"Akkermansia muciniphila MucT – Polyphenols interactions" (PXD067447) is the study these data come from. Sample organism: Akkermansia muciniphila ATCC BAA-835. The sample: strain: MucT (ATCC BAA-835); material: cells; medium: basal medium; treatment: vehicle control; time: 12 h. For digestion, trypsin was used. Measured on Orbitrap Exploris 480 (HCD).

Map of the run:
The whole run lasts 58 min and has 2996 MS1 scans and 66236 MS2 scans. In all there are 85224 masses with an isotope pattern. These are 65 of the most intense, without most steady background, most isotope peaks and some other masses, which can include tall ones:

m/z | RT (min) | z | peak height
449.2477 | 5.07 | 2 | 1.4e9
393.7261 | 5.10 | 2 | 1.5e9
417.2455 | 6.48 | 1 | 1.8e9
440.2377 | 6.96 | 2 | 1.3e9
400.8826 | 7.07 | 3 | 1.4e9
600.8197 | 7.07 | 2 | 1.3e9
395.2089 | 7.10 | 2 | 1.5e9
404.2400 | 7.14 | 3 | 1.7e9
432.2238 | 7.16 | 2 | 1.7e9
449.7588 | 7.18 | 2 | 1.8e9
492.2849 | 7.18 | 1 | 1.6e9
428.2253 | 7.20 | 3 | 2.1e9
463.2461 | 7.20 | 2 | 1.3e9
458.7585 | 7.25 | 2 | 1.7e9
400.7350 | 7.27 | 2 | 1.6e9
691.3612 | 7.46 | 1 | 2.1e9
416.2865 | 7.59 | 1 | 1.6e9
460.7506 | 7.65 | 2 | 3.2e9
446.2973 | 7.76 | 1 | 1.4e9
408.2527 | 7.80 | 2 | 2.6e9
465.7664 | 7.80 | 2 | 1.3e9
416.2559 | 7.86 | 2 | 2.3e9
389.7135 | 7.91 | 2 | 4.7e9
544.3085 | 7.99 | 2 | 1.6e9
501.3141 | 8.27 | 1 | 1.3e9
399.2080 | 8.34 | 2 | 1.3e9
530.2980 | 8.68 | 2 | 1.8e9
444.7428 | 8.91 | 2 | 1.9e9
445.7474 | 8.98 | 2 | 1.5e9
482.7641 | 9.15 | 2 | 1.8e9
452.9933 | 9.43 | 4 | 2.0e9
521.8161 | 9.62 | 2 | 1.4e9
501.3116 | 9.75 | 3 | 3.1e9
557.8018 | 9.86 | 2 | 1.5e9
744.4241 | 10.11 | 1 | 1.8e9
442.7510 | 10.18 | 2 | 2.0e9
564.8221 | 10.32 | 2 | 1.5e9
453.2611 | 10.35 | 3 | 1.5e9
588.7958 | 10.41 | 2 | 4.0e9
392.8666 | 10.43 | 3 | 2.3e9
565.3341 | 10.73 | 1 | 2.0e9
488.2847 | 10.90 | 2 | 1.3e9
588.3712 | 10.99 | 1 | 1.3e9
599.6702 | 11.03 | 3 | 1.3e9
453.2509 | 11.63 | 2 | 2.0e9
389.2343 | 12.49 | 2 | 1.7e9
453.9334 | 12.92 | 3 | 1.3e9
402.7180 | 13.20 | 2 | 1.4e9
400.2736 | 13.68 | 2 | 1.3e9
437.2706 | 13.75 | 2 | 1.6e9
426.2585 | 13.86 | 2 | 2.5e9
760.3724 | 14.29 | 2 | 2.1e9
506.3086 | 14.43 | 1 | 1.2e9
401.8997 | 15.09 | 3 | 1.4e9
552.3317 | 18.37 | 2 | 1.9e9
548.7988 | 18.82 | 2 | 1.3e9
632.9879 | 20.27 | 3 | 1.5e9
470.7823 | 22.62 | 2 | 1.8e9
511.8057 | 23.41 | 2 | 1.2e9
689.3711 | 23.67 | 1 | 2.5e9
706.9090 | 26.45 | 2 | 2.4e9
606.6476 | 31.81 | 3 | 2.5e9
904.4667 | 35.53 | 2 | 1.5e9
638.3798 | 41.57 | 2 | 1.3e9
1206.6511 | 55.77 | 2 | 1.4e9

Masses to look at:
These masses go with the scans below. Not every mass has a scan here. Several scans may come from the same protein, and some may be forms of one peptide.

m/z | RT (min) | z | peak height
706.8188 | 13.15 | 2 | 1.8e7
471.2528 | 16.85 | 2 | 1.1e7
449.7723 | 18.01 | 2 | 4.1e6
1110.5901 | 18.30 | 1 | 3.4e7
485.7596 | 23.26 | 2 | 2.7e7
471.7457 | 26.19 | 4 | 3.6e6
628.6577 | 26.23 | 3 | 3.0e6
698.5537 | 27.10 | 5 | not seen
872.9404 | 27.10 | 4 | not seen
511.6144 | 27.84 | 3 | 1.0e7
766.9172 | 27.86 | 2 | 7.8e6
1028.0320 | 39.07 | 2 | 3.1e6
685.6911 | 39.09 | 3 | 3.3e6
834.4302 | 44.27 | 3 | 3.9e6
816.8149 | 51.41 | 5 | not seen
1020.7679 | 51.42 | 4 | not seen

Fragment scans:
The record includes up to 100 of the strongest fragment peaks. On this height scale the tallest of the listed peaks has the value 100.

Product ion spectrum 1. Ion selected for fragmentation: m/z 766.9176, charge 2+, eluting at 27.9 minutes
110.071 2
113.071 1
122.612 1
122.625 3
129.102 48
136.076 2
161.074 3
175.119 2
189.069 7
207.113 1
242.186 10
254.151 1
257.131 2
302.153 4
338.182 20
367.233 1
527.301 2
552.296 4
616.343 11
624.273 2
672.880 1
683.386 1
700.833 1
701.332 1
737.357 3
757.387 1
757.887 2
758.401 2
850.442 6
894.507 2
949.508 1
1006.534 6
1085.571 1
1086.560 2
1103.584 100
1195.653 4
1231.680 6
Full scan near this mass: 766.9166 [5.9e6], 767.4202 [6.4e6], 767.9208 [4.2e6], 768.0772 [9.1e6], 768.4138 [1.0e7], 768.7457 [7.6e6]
Fragment matches:
ion	m/z
y1	175.12
y2	338.18
y5	624.27
y6	737.36
y7	850.44
y8	949.51
y9	1006.53
y10	1103.58
y10(2+)	552.30
y11	1231.68
y11(2+)	616.34
y12(2+)	672.88
b2	189.07
b3	302.15
b5	527.30
b7	683.39
b12	1195.65
y10-H2O	1085.57
y10-NH3	1086.56
a2	161.07
parent-NH3(2+)	758.40
int IK	242.19
int PGV	254.15
int PGVL	367.23
Imm-Y	136.08
Peptide call: GMIKPGVLLNGDYR, 0.99
Protein: Nickel-dependent hydrogenase large subunit (Amuc_2129, B2UPR0)

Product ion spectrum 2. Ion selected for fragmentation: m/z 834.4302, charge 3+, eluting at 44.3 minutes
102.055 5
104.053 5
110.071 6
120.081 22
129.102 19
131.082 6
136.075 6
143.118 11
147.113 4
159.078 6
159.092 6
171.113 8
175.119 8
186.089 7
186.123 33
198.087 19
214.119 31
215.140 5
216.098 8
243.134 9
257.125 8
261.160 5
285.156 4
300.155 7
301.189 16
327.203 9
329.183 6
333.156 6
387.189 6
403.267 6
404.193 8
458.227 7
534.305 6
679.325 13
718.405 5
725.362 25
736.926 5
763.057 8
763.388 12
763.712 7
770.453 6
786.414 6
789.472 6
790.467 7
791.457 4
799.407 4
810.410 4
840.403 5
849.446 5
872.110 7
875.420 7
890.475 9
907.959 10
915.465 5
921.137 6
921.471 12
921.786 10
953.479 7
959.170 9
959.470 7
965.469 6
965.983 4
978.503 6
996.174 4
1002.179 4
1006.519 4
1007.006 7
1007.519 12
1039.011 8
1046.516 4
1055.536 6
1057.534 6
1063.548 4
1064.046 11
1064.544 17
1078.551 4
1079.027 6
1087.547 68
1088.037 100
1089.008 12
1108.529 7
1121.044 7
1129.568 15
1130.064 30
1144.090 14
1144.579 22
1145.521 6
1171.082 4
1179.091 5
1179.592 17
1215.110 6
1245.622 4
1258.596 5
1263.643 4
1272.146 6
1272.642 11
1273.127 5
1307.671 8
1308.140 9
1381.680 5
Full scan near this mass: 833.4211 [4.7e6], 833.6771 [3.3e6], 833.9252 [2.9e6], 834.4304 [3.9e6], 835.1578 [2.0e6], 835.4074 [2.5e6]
Fragment matches:
ion	m/z
y1	175.12
y12(2+)	786.41
y14(2+)	907.96
y15(2+)	965.47
y16(2+)	1039.01
y17(2+)	1087.55
y17(3+)	725.36
y18(2+)	1144.09
y18(3+)	763.06
b2	214.12
b3	327.20
b9	1057.53
y17-H2O(2+)	1078.55
y17-NH3(2+)	1079.03
a2	186.12
Imm-E	102.06
Imm-F	120.08
Imm-Y	136.08
Imm-W	159.09
y18(3+)+i	763.39
Peptide call: NVLPFDQDKIREFVTSSWYR picked at isotope +1, 0.90
Protein: Nickel-dependent hydrogenase large subunit (Amuc_2129, B2UPR0)

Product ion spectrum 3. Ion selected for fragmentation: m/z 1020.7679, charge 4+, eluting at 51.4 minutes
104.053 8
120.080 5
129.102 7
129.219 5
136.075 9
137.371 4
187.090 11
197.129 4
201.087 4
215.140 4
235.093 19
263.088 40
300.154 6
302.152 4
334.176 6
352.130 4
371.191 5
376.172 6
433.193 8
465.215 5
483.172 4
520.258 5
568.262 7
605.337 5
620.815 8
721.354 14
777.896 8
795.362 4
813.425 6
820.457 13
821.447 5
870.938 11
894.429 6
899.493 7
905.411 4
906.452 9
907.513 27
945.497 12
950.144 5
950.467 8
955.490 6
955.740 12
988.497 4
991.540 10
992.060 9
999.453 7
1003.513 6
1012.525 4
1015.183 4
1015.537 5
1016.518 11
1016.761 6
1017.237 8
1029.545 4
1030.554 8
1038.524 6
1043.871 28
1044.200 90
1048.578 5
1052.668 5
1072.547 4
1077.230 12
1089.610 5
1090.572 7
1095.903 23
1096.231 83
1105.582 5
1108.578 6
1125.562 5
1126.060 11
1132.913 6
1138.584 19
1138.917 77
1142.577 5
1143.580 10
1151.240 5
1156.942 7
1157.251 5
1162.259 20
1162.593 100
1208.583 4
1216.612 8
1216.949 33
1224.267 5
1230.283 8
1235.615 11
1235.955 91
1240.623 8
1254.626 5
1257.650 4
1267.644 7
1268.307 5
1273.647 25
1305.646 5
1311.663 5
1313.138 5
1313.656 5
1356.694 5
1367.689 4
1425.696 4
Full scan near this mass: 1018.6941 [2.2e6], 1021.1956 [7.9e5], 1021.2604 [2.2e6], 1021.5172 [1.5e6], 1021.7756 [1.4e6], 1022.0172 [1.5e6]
Fragment matches:
ion	m/z
y17(2+)	945.50
y21(2+)	1125.56
y26(3+)	950.14
y29(3+)	1043.87
y31(3+)	1095.90
y32(3+)	1138.58
y33(3+)	1162.26
y35(3+)	1235.62
b2	263.09
b3	376.17
b4	433.19
b7	795.36
b23(2+)	1216.61
b13-H2O	1313.66
a2	235.09
parent-NH3(4+)	1016.52
int MIG	302.15
int IGY	334.18
int MIGY	465.22
Imm-M	104.05
Imm-F	120.08
Imm-Y	136.08
parent-NH3(4+)+i	1016.76
y29(3+)+i	1044.20
y31(3+)+i	1096.23
y21(2+)+i	1126.06
Peptide call: MMIGYAQGVPAIVERVDAACDKLGLPRDNAFMNSTLGR, 0.90
Protein: Nickel-dependent hydrogenase large subunit (Amuc_2129, B2UPR0)

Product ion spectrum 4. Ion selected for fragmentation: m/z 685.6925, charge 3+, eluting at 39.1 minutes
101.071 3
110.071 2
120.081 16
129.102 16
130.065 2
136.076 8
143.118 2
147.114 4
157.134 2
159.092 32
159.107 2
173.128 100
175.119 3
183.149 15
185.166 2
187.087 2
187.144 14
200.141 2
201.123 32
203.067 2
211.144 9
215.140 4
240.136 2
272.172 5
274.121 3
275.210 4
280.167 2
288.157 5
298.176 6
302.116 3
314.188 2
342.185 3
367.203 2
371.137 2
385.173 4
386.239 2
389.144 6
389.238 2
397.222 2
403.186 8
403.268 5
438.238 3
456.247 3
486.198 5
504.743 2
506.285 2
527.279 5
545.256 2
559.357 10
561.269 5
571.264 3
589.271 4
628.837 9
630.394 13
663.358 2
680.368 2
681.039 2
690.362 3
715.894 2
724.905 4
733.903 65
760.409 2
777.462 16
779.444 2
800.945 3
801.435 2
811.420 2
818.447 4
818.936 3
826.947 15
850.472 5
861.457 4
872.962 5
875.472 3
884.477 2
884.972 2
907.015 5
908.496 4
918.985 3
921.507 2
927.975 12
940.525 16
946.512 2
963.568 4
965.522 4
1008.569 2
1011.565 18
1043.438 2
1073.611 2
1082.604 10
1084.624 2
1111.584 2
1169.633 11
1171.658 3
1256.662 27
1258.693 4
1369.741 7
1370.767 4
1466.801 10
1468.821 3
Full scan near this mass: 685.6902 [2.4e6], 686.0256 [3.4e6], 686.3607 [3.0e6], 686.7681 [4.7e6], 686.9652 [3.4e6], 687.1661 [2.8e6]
Fragment matches:
ion	m/z
y1	147.11
y2	275.21
y3	403.27
y5	559.36
y6	630.39
y7	777.46
y7(2+)	389.24
y8	940.53
y9	1011.57
y9(2+)	506.29
y10	1082.60
y11	1169.63
y12	1256.66
y12(2+)	628.84
y13	1369.74
y14	1466.80
y14(2+)	733.90
y15(2+)	826.95
y17(2+)	927.98
b2	201.12
b3	288.16
b4	403.19
b5	589.27
y1-H2O	129.10
y3-NH3	386.24
y14-H2O(2+)	724.91
b4-H2O	385.17
a2	173.13
a5	561.27
int PL-CO	183.15
int SD	203.07
int PL	211.14
int DW-CO	274.12
int PLS-H2O	280.17
int PLS	298.18
int DW	302.12
int SDW-H2O	371.14
int SDW	389.14
int WPL	397.22
int PLSSA	456.25
int SDWP	486.20
int PLSSAA	527.28
Imm-Q	101.07
Imm-F	120.08
Imm-Y	136.08
Imm-W	159.09
Peptide call: SLSDWPLSSAAYFAGVQKK, 0.99
Protein: Nickel-dependent hydrogenase large subunit (Amuc_2129, B2UPR0)

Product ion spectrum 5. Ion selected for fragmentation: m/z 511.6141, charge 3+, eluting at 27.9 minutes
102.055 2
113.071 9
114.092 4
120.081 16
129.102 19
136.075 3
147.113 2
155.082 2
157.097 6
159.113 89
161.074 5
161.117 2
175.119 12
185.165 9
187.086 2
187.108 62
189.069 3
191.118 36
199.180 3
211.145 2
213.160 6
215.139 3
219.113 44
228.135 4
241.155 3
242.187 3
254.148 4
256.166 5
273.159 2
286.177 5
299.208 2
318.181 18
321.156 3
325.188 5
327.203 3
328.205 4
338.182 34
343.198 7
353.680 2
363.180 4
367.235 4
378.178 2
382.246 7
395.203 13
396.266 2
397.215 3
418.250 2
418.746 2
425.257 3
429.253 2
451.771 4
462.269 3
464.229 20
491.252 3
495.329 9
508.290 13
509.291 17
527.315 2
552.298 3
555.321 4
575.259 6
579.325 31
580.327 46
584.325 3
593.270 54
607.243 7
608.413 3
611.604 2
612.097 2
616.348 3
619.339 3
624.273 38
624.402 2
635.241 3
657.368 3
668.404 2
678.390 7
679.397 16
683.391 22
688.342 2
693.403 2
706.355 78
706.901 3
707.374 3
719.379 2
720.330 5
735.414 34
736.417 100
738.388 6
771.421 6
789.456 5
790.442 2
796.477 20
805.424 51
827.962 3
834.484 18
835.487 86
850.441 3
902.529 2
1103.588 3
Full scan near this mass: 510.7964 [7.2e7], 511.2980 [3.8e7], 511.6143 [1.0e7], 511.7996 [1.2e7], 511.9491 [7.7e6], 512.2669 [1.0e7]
The same neutral mass as scan 1, in a different charge state and at about the same time. The peaks in common include that scan's b7, y1, y2, y5, y7, y10, y10(2+) and y11(2+).
Fragment matches:
ion	m/z
y1	175.12
y2	338.18
y5	624.27
y7	850.44
y10	1103.59
y10(2+)	552.30
y11(2+)	616.35
b2	189.07
b6	584.33
b7	683.39
b8	796.48
y2-NH3	321.16
y5-NH3	607.24
y6-NH3	720.33
b5-H2O	509.29
a2	161.07
Imm-Y	136.08
Peptide call: GMIKPGVLLNGDYR, 0.90
Protein: Nickel-dependent hydrogenase large subunit (Amuc_2129, B2UPR0)
Apparently also in the isolation window: SVVGVALGYR, charge 2, m/z 510.80; its peaks: b2 187.11, b3 286.18, b4 343.20, y3 395.20, y4 508.29, y5 579.33, y6 678.39, y7 735.41, y8 834.48

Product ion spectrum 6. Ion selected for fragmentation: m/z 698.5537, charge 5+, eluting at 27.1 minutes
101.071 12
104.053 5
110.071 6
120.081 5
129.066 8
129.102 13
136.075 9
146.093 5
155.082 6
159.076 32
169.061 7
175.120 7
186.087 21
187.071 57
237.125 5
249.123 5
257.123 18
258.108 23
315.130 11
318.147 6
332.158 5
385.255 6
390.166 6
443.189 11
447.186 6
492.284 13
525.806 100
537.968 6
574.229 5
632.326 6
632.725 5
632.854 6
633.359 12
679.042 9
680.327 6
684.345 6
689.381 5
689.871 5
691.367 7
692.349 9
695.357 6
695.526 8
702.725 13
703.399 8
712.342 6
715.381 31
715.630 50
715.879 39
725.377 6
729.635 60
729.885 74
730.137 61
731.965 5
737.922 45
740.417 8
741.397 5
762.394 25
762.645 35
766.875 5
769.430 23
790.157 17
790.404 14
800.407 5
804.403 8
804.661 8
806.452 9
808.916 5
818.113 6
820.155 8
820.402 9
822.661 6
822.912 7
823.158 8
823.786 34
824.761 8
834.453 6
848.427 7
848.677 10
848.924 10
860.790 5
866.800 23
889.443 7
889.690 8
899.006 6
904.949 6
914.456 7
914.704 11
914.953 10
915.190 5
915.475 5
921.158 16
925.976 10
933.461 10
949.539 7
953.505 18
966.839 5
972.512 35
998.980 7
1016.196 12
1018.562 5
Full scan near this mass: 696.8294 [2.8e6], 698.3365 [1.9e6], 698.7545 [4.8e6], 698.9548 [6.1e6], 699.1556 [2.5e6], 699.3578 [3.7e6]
Fragment matches:
ion	m/z
y1	175.12
y3	385.26
y9(2+)	525.81
y11(2+)	632.85
y13(2+)	737.92
y13(3+)	492.28
y14(2+)	806.45
y14(3+)	537.97
y16(2+)	899.01
y17(2+)	949.54
y17(3+)	633.36
y18(3+)	679.04
y19(3+)	702.73
y20(3+)	740.42
y21(3+)	769.43
y22(3+)	823.79
y23(3+)	866.80
y24(3+)	921.16
y25(3+)	953.51
y26(3+)	972.51
y27(3+)	1016.20
b2	187.07
b3	258.11
b4	315.13
b5	443.19
b6	574.23
b2-H2O	169.06
a2	159.08
int AG	129.07
int GP	155.08
int GQ	186.09
int AGQ	257.12
int GPY	318.15
int PYE	390.17
int GPYE	447.19
Imm-Q	101.07
Imm-M	104.05
Imm-H	110.07
Imm-Y	136.08
Peptide call: DAAGQMGPYEYSLAHTGKHPLVDPSRPVEPLR, 0.99
Protein: Nickel-dependent hydrogenase large subunit (Amuc_2129, B2UPR0)

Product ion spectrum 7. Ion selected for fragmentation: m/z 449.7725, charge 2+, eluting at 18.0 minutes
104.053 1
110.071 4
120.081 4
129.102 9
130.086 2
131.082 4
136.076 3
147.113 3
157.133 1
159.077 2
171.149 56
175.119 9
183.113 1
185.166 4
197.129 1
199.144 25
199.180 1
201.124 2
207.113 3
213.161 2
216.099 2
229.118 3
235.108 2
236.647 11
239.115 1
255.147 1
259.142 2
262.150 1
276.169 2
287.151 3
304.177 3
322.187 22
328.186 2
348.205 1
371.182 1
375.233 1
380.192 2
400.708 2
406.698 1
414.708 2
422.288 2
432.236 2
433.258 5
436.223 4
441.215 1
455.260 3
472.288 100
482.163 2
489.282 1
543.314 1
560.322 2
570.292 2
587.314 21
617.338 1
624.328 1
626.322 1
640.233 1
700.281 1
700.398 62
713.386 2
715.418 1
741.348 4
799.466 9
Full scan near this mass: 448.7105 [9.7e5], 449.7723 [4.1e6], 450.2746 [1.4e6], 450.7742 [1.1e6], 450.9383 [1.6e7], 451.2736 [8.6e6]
Fragment matches:
ion	m/z
y1	175.12
y2	276.17
y3	375.23
y4	472.29
y4(2+)	236.65
y5	587.31
y6	700.40
y7	799.47
b2	199.14
y2-NH3	259.14
y4-NH3	455.26
y5-NH3	570.29
a2	171.15
int VT-H2O	183.11
int VI-CO	185.17
int PV	197.13
int VT	201.12
int VI	213.16
int ID	229.12
int VID	328.19
Peptide call: VVIDPVTR, 0.99
Protein: Nickel-dependent hydrogenase large subunit (Amuc_2129, B2UPR0)

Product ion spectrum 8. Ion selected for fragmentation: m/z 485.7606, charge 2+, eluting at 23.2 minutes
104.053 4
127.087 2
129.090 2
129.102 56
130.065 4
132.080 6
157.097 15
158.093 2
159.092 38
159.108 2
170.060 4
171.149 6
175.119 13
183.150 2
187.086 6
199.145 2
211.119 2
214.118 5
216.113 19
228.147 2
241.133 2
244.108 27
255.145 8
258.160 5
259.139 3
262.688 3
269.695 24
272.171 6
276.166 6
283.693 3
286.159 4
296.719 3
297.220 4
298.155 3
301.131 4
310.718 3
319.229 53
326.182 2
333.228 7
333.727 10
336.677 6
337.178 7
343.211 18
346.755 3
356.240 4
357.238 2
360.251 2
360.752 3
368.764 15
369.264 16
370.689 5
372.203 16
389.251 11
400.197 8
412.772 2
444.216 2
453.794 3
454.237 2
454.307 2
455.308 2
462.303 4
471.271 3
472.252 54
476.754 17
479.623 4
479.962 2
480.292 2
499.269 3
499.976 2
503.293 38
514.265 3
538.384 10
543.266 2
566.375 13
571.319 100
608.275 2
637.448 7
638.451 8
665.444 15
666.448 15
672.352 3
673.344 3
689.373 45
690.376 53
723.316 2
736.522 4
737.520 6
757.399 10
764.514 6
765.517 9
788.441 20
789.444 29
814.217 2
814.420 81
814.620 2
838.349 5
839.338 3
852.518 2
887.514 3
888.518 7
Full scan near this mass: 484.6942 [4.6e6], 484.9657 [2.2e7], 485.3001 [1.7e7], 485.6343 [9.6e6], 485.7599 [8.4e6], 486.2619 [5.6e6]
Fragment matches:
ion	m/z
y1	175.12
y2	272.17
y3	343.21
y4	472.25
y5	571.32
y6	757.40
y7	814.42
b2	157.10
b3	214.12
b4	400.20
b5	499.27
y1-NH3	158.09
y2-NH3	255.15
y3-NH3	326.18
y4-H2O	454.24
y6-NH3(2+)	370.69
a2	129.10
a4	372.20
a5	471.27
parent-H2O(2+)	476.75
int GW-CO	216.11
int GW	244.11
Imm-W	159.09
Peptide call: GVGWVEAPR, 0.99
Protein: Nickel-dependent hydrogenase large subunit (Amuc_2129, B2UPR0)
Apparently also in the isolation window: ARKPIVVWNITR, charge 3, m/z 484.97; its peaks: b2 228.15, y2 276.17, b3 356.24, y3 389.25, y4 503.29, b5 566.38, b6 665.44, y5 689.37, b7 764.51, y6 788.44, y7 887.51

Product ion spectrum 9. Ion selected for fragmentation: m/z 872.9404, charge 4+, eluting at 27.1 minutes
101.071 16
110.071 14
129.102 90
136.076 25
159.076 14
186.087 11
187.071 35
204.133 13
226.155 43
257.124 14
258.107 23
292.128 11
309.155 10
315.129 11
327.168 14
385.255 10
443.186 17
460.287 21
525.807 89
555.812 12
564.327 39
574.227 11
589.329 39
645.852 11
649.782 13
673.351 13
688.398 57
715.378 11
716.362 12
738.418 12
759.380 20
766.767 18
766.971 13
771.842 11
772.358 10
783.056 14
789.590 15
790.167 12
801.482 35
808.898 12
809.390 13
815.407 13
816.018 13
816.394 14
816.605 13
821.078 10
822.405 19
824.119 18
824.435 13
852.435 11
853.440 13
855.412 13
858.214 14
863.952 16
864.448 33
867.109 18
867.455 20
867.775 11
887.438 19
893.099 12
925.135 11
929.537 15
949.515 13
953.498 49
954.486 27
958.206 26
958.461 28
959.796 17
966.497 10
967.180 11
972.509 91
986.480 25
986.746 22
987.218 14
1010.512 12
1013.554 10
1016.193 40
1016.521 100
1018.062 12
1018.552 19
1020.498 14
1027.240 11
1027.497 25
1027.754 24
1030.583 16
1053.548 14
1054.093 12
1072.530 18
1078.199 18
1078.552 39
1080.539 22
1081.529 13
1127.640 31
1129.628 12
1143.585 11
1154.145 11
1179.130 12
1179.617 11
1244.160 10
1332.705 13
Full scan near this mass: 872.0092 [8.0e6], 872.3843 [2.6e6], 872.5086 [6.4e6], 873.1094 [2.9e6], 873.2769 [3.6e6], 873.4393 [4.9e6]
Same neutral mass as scan 6, in a different charge state and at about the same time. Shared peaks include that scan's b4, b5, b6, y3, y9(2+), y25(3+), y26(3+) and y27(3+).
Fragment matches:
ion	m/z
y3	385.26
y9(2+)	525.81
y18(2+)	1018.06
y25(3+)	953.50
y26(3+)	972.51
y27(3+)	1016.19
b2	187.07
b3	258.11
b4	315.13
b5	443.19
b6	574.23
a2	159.08
int AGQ	257.12
Imm-Q	101.07
Imm-H	110.07
Imm-Y	136.08
y27(3+)+i	1016.52
Peptide call: DAAGQMGPYEYSLAHTGKHPLVDPSRPVEPLR, 0.90
Protein: Nickel-dependent hydrogenase large subunit (Amuc_2129, B2UPR0)

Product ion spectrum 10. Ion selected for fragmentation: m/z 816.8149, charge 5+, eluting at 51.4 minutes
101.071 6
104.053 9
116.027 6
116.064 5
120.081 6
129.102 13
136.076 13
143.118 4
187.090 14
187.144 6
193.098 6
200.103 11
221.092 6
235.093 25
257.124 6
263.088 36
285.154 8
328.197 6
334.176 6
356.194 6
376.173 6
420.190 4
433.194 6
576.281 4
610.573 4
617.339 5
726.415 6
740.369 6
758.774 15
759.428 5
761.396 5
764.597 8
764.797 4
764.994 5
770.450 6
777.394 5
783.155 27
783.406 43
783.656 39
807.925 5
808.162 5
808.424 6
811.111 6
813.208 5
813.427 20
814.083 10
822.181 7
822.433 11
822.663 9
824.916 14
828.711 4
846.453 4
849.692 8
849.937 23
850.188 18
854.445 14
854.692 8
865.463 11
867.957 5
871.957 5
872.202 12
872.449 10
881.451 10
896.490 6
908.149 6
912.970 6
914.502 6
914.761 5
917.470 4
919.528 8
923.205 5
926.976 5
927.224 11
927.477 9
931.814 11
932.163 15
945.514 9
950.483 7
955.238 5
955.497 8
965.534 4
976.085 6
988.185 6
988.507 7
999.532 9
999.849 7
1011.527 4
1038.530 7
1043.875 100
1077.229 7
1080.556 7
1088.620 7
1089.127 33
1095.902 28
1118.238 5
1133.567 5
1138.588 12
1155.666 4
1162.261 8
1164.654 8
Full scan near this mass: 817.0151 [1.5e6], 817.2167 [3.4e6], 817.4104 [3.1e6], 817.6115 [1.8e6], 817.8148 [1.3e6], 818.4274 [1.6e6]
The same neutral mass as scan 3, at another charge and at about the same time. Recurring here: that scan's b2, b3, b4, y17(2+), y29(3+), y31(3+), y32(3+) and y33(3+).
Fragment matches:
ion	m/z
y15(2+)	824.92
y16(2+)	881.45
y17(2+)	945.51
y28(3+)	1011.53
y29(3+)	1043.88
y31(3+)	1095.90
y32(3+)	1138.59
y33(3+)	1162.26
b2	263.09
b3	376.17
b4	433.19
y3-NH3	328.20
y16-H2O(2+)	872.45
b16-NH3(2+)	849.94
a2	235.09
parent-H2O(5+)	813.21
int AQG	257.12
int QGV	285.15
int IGY	334.18
int AQGV	356.19
int GYAQ	420.19
Imm-Q	101.07
Imm-M	104.05
Imm-F	120.08
Imm-Y	136.08
Peptide call: MMIGYAQGVPAIVERVDAACDKLGLPRDNAFMNSTLGR, 0.90
Protein: Nickel-dependent hydrogenase large subunit (Amuc_2129, B2UPR0)

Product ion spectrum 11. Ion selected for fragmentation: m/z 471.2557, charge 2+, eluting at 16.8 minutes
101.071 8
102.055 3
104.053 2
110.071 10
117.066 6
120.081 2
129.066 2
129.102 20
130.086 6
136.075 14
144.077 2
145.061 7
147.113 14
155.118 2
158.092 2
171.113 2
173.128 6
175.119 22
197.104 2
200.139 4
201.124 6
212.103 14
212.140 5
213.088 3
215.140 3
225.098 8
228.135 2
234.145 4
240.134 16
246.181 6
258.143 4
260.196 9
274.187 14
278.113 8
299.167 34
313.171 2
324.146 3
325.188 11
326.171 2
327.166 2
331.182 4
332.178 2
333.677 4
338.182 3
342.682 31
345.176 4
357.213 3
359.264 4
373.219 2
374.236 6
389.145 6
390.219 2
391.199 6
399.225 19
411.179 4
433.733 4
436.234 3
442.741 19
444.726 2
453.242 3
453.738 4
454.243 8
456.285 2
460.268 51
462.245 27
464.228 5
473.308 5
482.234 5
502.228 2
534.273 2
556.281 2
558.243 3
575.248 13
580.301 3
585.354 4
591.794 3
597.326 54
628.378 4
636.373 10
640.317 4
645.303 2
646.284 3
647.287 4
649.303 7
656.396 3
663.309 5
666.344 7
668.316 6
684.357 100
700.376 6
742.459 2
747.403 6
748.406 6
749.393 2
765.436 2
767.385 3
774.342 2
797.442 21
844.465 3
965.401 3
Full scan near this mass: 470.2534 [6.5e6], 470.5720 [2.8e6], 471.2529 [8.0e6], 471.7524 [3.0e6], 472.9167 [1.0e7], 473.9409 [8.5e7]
Fragment matches:
ion	m/z
y1	175.12
y2	274.19
y3	460.27
y4	597.33
y4(2+)	299.17
y5	684.36
y5(2+)	342.68
y6	797.44
y6(2+)	399.23
y7(2+)	442.74
b2	145.06
b3	258.14
b4	345.18
b5	482.23
b6	668.32
b7	767.39
y1-NH3	158.09
y4-NH3	580.30
y5-H2O	666.34
y5-H2O(2+)	333.68
y6-H2O(2+)	390.22
y7-H2O(2+)	433.73
b3-H2O	240.13
b4-H2O	327.17
b5-H2O	464.23
a2	117.07
a5	454.24
a6	640.32
parent-H2O(2+)	462.25
int SL-CO	173.13
int SH-CO	197.10
int SL	201.12
int SH	225.10
int HW	324.15
int LSH	338.18
int SHW	411.18
Imm-H	110.07
Peptide call: GSLSHWVR, 0.90
Protein: Nickel-dependent hydrogenase large subunit (Amuc_2129, B2UPR0)

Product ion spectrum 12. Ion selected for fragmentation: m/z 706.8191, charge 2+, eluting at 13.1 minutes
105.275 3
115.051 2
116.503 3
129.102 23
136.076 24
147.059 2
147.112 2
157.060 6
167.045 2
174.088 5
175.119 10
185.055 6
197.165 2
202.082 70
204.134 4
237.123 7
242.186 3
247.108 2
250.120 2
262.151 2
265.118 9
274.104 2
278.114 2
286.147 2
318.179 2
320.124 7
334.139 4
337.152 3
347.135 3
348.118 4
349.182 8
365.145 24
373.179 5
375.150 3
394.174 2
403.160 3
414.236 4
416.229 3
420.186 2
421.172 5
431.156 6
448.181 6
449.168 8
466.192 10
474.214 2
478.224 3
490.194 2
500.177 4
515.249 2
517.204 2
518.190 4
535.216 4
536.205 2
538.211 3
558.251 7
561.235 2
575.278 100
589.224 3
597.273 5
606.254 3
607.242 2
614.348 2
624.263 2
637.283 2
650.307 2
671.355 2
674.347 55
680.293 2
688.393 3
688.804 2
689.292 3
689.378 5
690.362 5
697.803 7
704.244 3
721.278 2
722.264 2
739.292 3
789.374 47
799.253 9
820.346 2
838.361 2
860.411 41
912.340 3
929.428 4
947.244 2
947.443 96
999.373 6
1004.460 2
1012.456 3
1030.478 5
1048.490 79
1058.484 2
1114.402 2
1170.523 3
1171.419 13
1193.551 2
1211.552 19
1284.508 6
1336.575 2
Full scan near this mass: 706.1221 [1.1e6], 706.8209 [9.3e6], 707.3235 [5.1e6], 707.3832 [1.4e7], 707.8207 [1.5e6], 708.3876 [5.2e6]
Fragment matches:
ion	m/z
y1	175.12
y2	262.15
y3	349.18
y4	478.22
y5	575.28
y6	674.35
y7	789.37
y8	860.41
y9	947.44
y10	1048.49
y11	1211.55
b2	202.08
b3	365.15
b4	466.19
b6	624.26
b7	739.29
b8	838.36
y5-NH3	558.25
y9-H2O	929.43
y10-H2O	1030.48
y11-H2O	1193.55
y11-H2O(2+)	597.27
b2-NH3	185.06
b3-H2O	347.14
b3-NH3	348.12
b4-H2O	448.18
b4-NH3	449.17
b5-H2O	535.22
b6-H2O	606.25
b7-H2O	721.28
b7-NH3	722.26
b8-H2O	820.35
a2	174.09
a3	337.15
int YT-CO	237.12
int YT-H2O	247.11
int NY-CO	250.12
int YT	265.12
int SAD	274.10
int NY	278.11
int TSAD	375.15
Imm-Y	136.08
Peptide call: SNYTSADVPESSR, 0.99
Protein: Nickel-dependent hydrogenase large subunit (Amuc_2129, B2UPR0)

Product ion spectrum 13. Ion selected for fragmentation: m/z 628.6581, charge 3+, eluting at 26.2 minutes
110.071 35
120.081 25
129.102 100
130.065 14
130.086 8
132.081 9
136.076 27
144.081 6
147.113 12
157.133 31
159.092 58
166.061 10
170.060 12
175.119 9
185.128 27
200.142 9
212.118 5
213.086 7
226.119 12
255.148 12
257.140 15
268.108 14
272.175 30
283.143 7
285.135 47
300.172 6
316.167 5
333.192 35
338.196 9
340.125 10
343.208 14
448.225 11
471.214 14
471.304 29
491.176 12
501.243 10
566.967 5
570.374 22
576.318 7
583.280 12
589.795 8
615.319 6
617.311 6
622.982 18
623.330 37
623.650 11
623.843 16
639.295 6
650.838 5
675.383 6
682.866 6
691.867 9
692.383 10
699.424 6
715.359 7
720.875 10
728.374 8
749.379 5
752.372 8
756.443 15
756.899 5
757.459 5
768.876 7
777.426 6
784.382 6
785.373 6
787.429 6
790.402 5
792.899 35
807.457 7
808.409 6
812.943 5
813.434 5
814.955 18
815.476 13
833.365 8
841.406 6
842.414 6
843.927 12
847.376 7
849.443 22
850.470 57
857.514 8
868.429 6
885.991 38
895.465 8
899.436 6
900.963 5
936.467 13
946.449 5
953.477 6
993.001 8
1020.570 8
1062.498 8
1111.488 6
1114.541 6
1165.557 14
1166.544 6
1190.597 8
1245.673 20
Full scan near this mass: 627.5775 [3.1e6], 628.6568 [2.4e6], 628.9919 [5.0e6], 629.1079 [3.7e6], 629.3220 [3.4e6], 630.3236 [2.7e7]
Fragment matches:
ion	m/z
y1	175.12
y2	272.18
y3	343.21
y4	471.30
y5	570.37
y6	756.44
y7	857.51
y8	1020.57
y10	1245.67
y10(2+)	623.33
y11(2+)	691.87
y12(2+)	749.38
y13(2+)	792.90
y14(2+)	849.44
b2	300.17
b5	639.30
y2-NH3	255.15
y11-H2O(2+)	682.87
y13-NH3(2+)	784.38
b7-NH3	847.38
b9-NH3	1111.49
parent-NH3(3+)	622.98
int SDH	340.13
Imm-H	110.07
Imm-Y	136.08
Imm-W	159.09
Peptide call: WLSDHPQYTWVKAPR, 0.99
Protein: Nickel-dependent hydrogenase large subunit (Amuc_2129, B2UPR0)
Apparently also in the isolation window: FHWAKDPQSRPADFYKPDYDVKDWK, charge 5, m/z 628.71; its peaks: y1 147.11, b2 285.14, y2 333.19, b3 471.21, y4 576.32, y5 675.38, b6 785.37, y7 953.48, y9 1165.56

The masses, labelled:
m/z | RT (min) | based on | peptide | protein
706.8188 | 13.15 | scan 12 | SNYTSADVPESSR | Nickel-dependent hydrogenase large subunit (B2UPR0)
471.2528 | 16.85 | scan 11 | GSLSHWVR | Nickel-dependent hydrogenase large subunit (B2UPR0)
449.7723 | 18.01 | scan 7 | VVIDPVTR | Nickel-dependent hydrogenase large subunit (B2UPR0)
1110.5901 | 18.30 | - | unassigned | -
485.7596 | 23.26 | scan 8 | GVGWVEAPR | Nickel-dependent hydrogenase large subunit (B2UPR0)
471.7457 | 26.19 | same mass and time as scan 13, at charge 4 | WLSDHPQYTWVKAPR | Nickel-dependent hydrogenase large subunit (B2UPR0)
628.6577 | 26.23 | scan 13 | WLSDHPQYTWVKAPR | Nickel-dependent hydrogenase large subunit (B2UPR0)
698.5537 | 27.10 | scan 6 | DAAGQMGPYEYSLAHTGKHPLVDPSRPVEPLR | Nickel-dependent hydrogenase large subunit (B2UPR0)
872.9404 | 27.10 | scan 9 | DAAGQMGPYEYSLAHTGKHPLVDPSRPVEPLR | Nickel-dependent hydrogenase large subunit (B2UPR0)
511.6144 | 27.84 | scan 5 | GMIKPGVLLNGDYR | Nickel-dependent hydrogenase large subunit (B2UPR0)
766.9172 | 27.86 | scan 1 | GMIKPGVLLNGDYR | Nickel-dependent hydrogenase large subunit (B2UPR0)
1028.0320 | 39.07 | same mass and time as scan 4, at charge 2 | SLSDWPLSSAAYFAGVQKK | Nickel-dependent hydrogenase large subunit (B2UPR0)
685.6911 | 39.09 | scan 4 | SLSDWPLSSAAYFAGVQKK | Nickel-dependent hydrogenase large subunit (B2UPR0)
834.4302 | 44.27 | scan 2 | NVLPFDQDKIREFVTSSWYR picked at isotope +1 | Nickel-dependent hydrogenase large subunit (B2UPR0)
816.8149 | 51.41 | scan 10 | MMIGYAQGVPAIVERVDAACDKLGLPRDNAFMNSTLGR | Nickel-dependent hydrogenase large subunit (B2UPR0)
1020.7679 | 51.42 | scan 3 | MMIGYAQGVPAIVERVDAACDKLGLPRDNAFMNSTLGR | Nickel-dependent hydrogenase large subunit (B2UPR0)

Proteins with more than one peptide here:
- Scans 1, 2, 3, 4, 5, 6, 7, 8, 9, 10, 11, 12 and 13: 10 peptides of Nickel-dependent hydrogenase large subunit (Amuc_2129, B2UPR0). These scans cover residues 2-22, 146-164, 309-342, 371-385, 399-436, 486-502 and 525-556 of its 585 residues.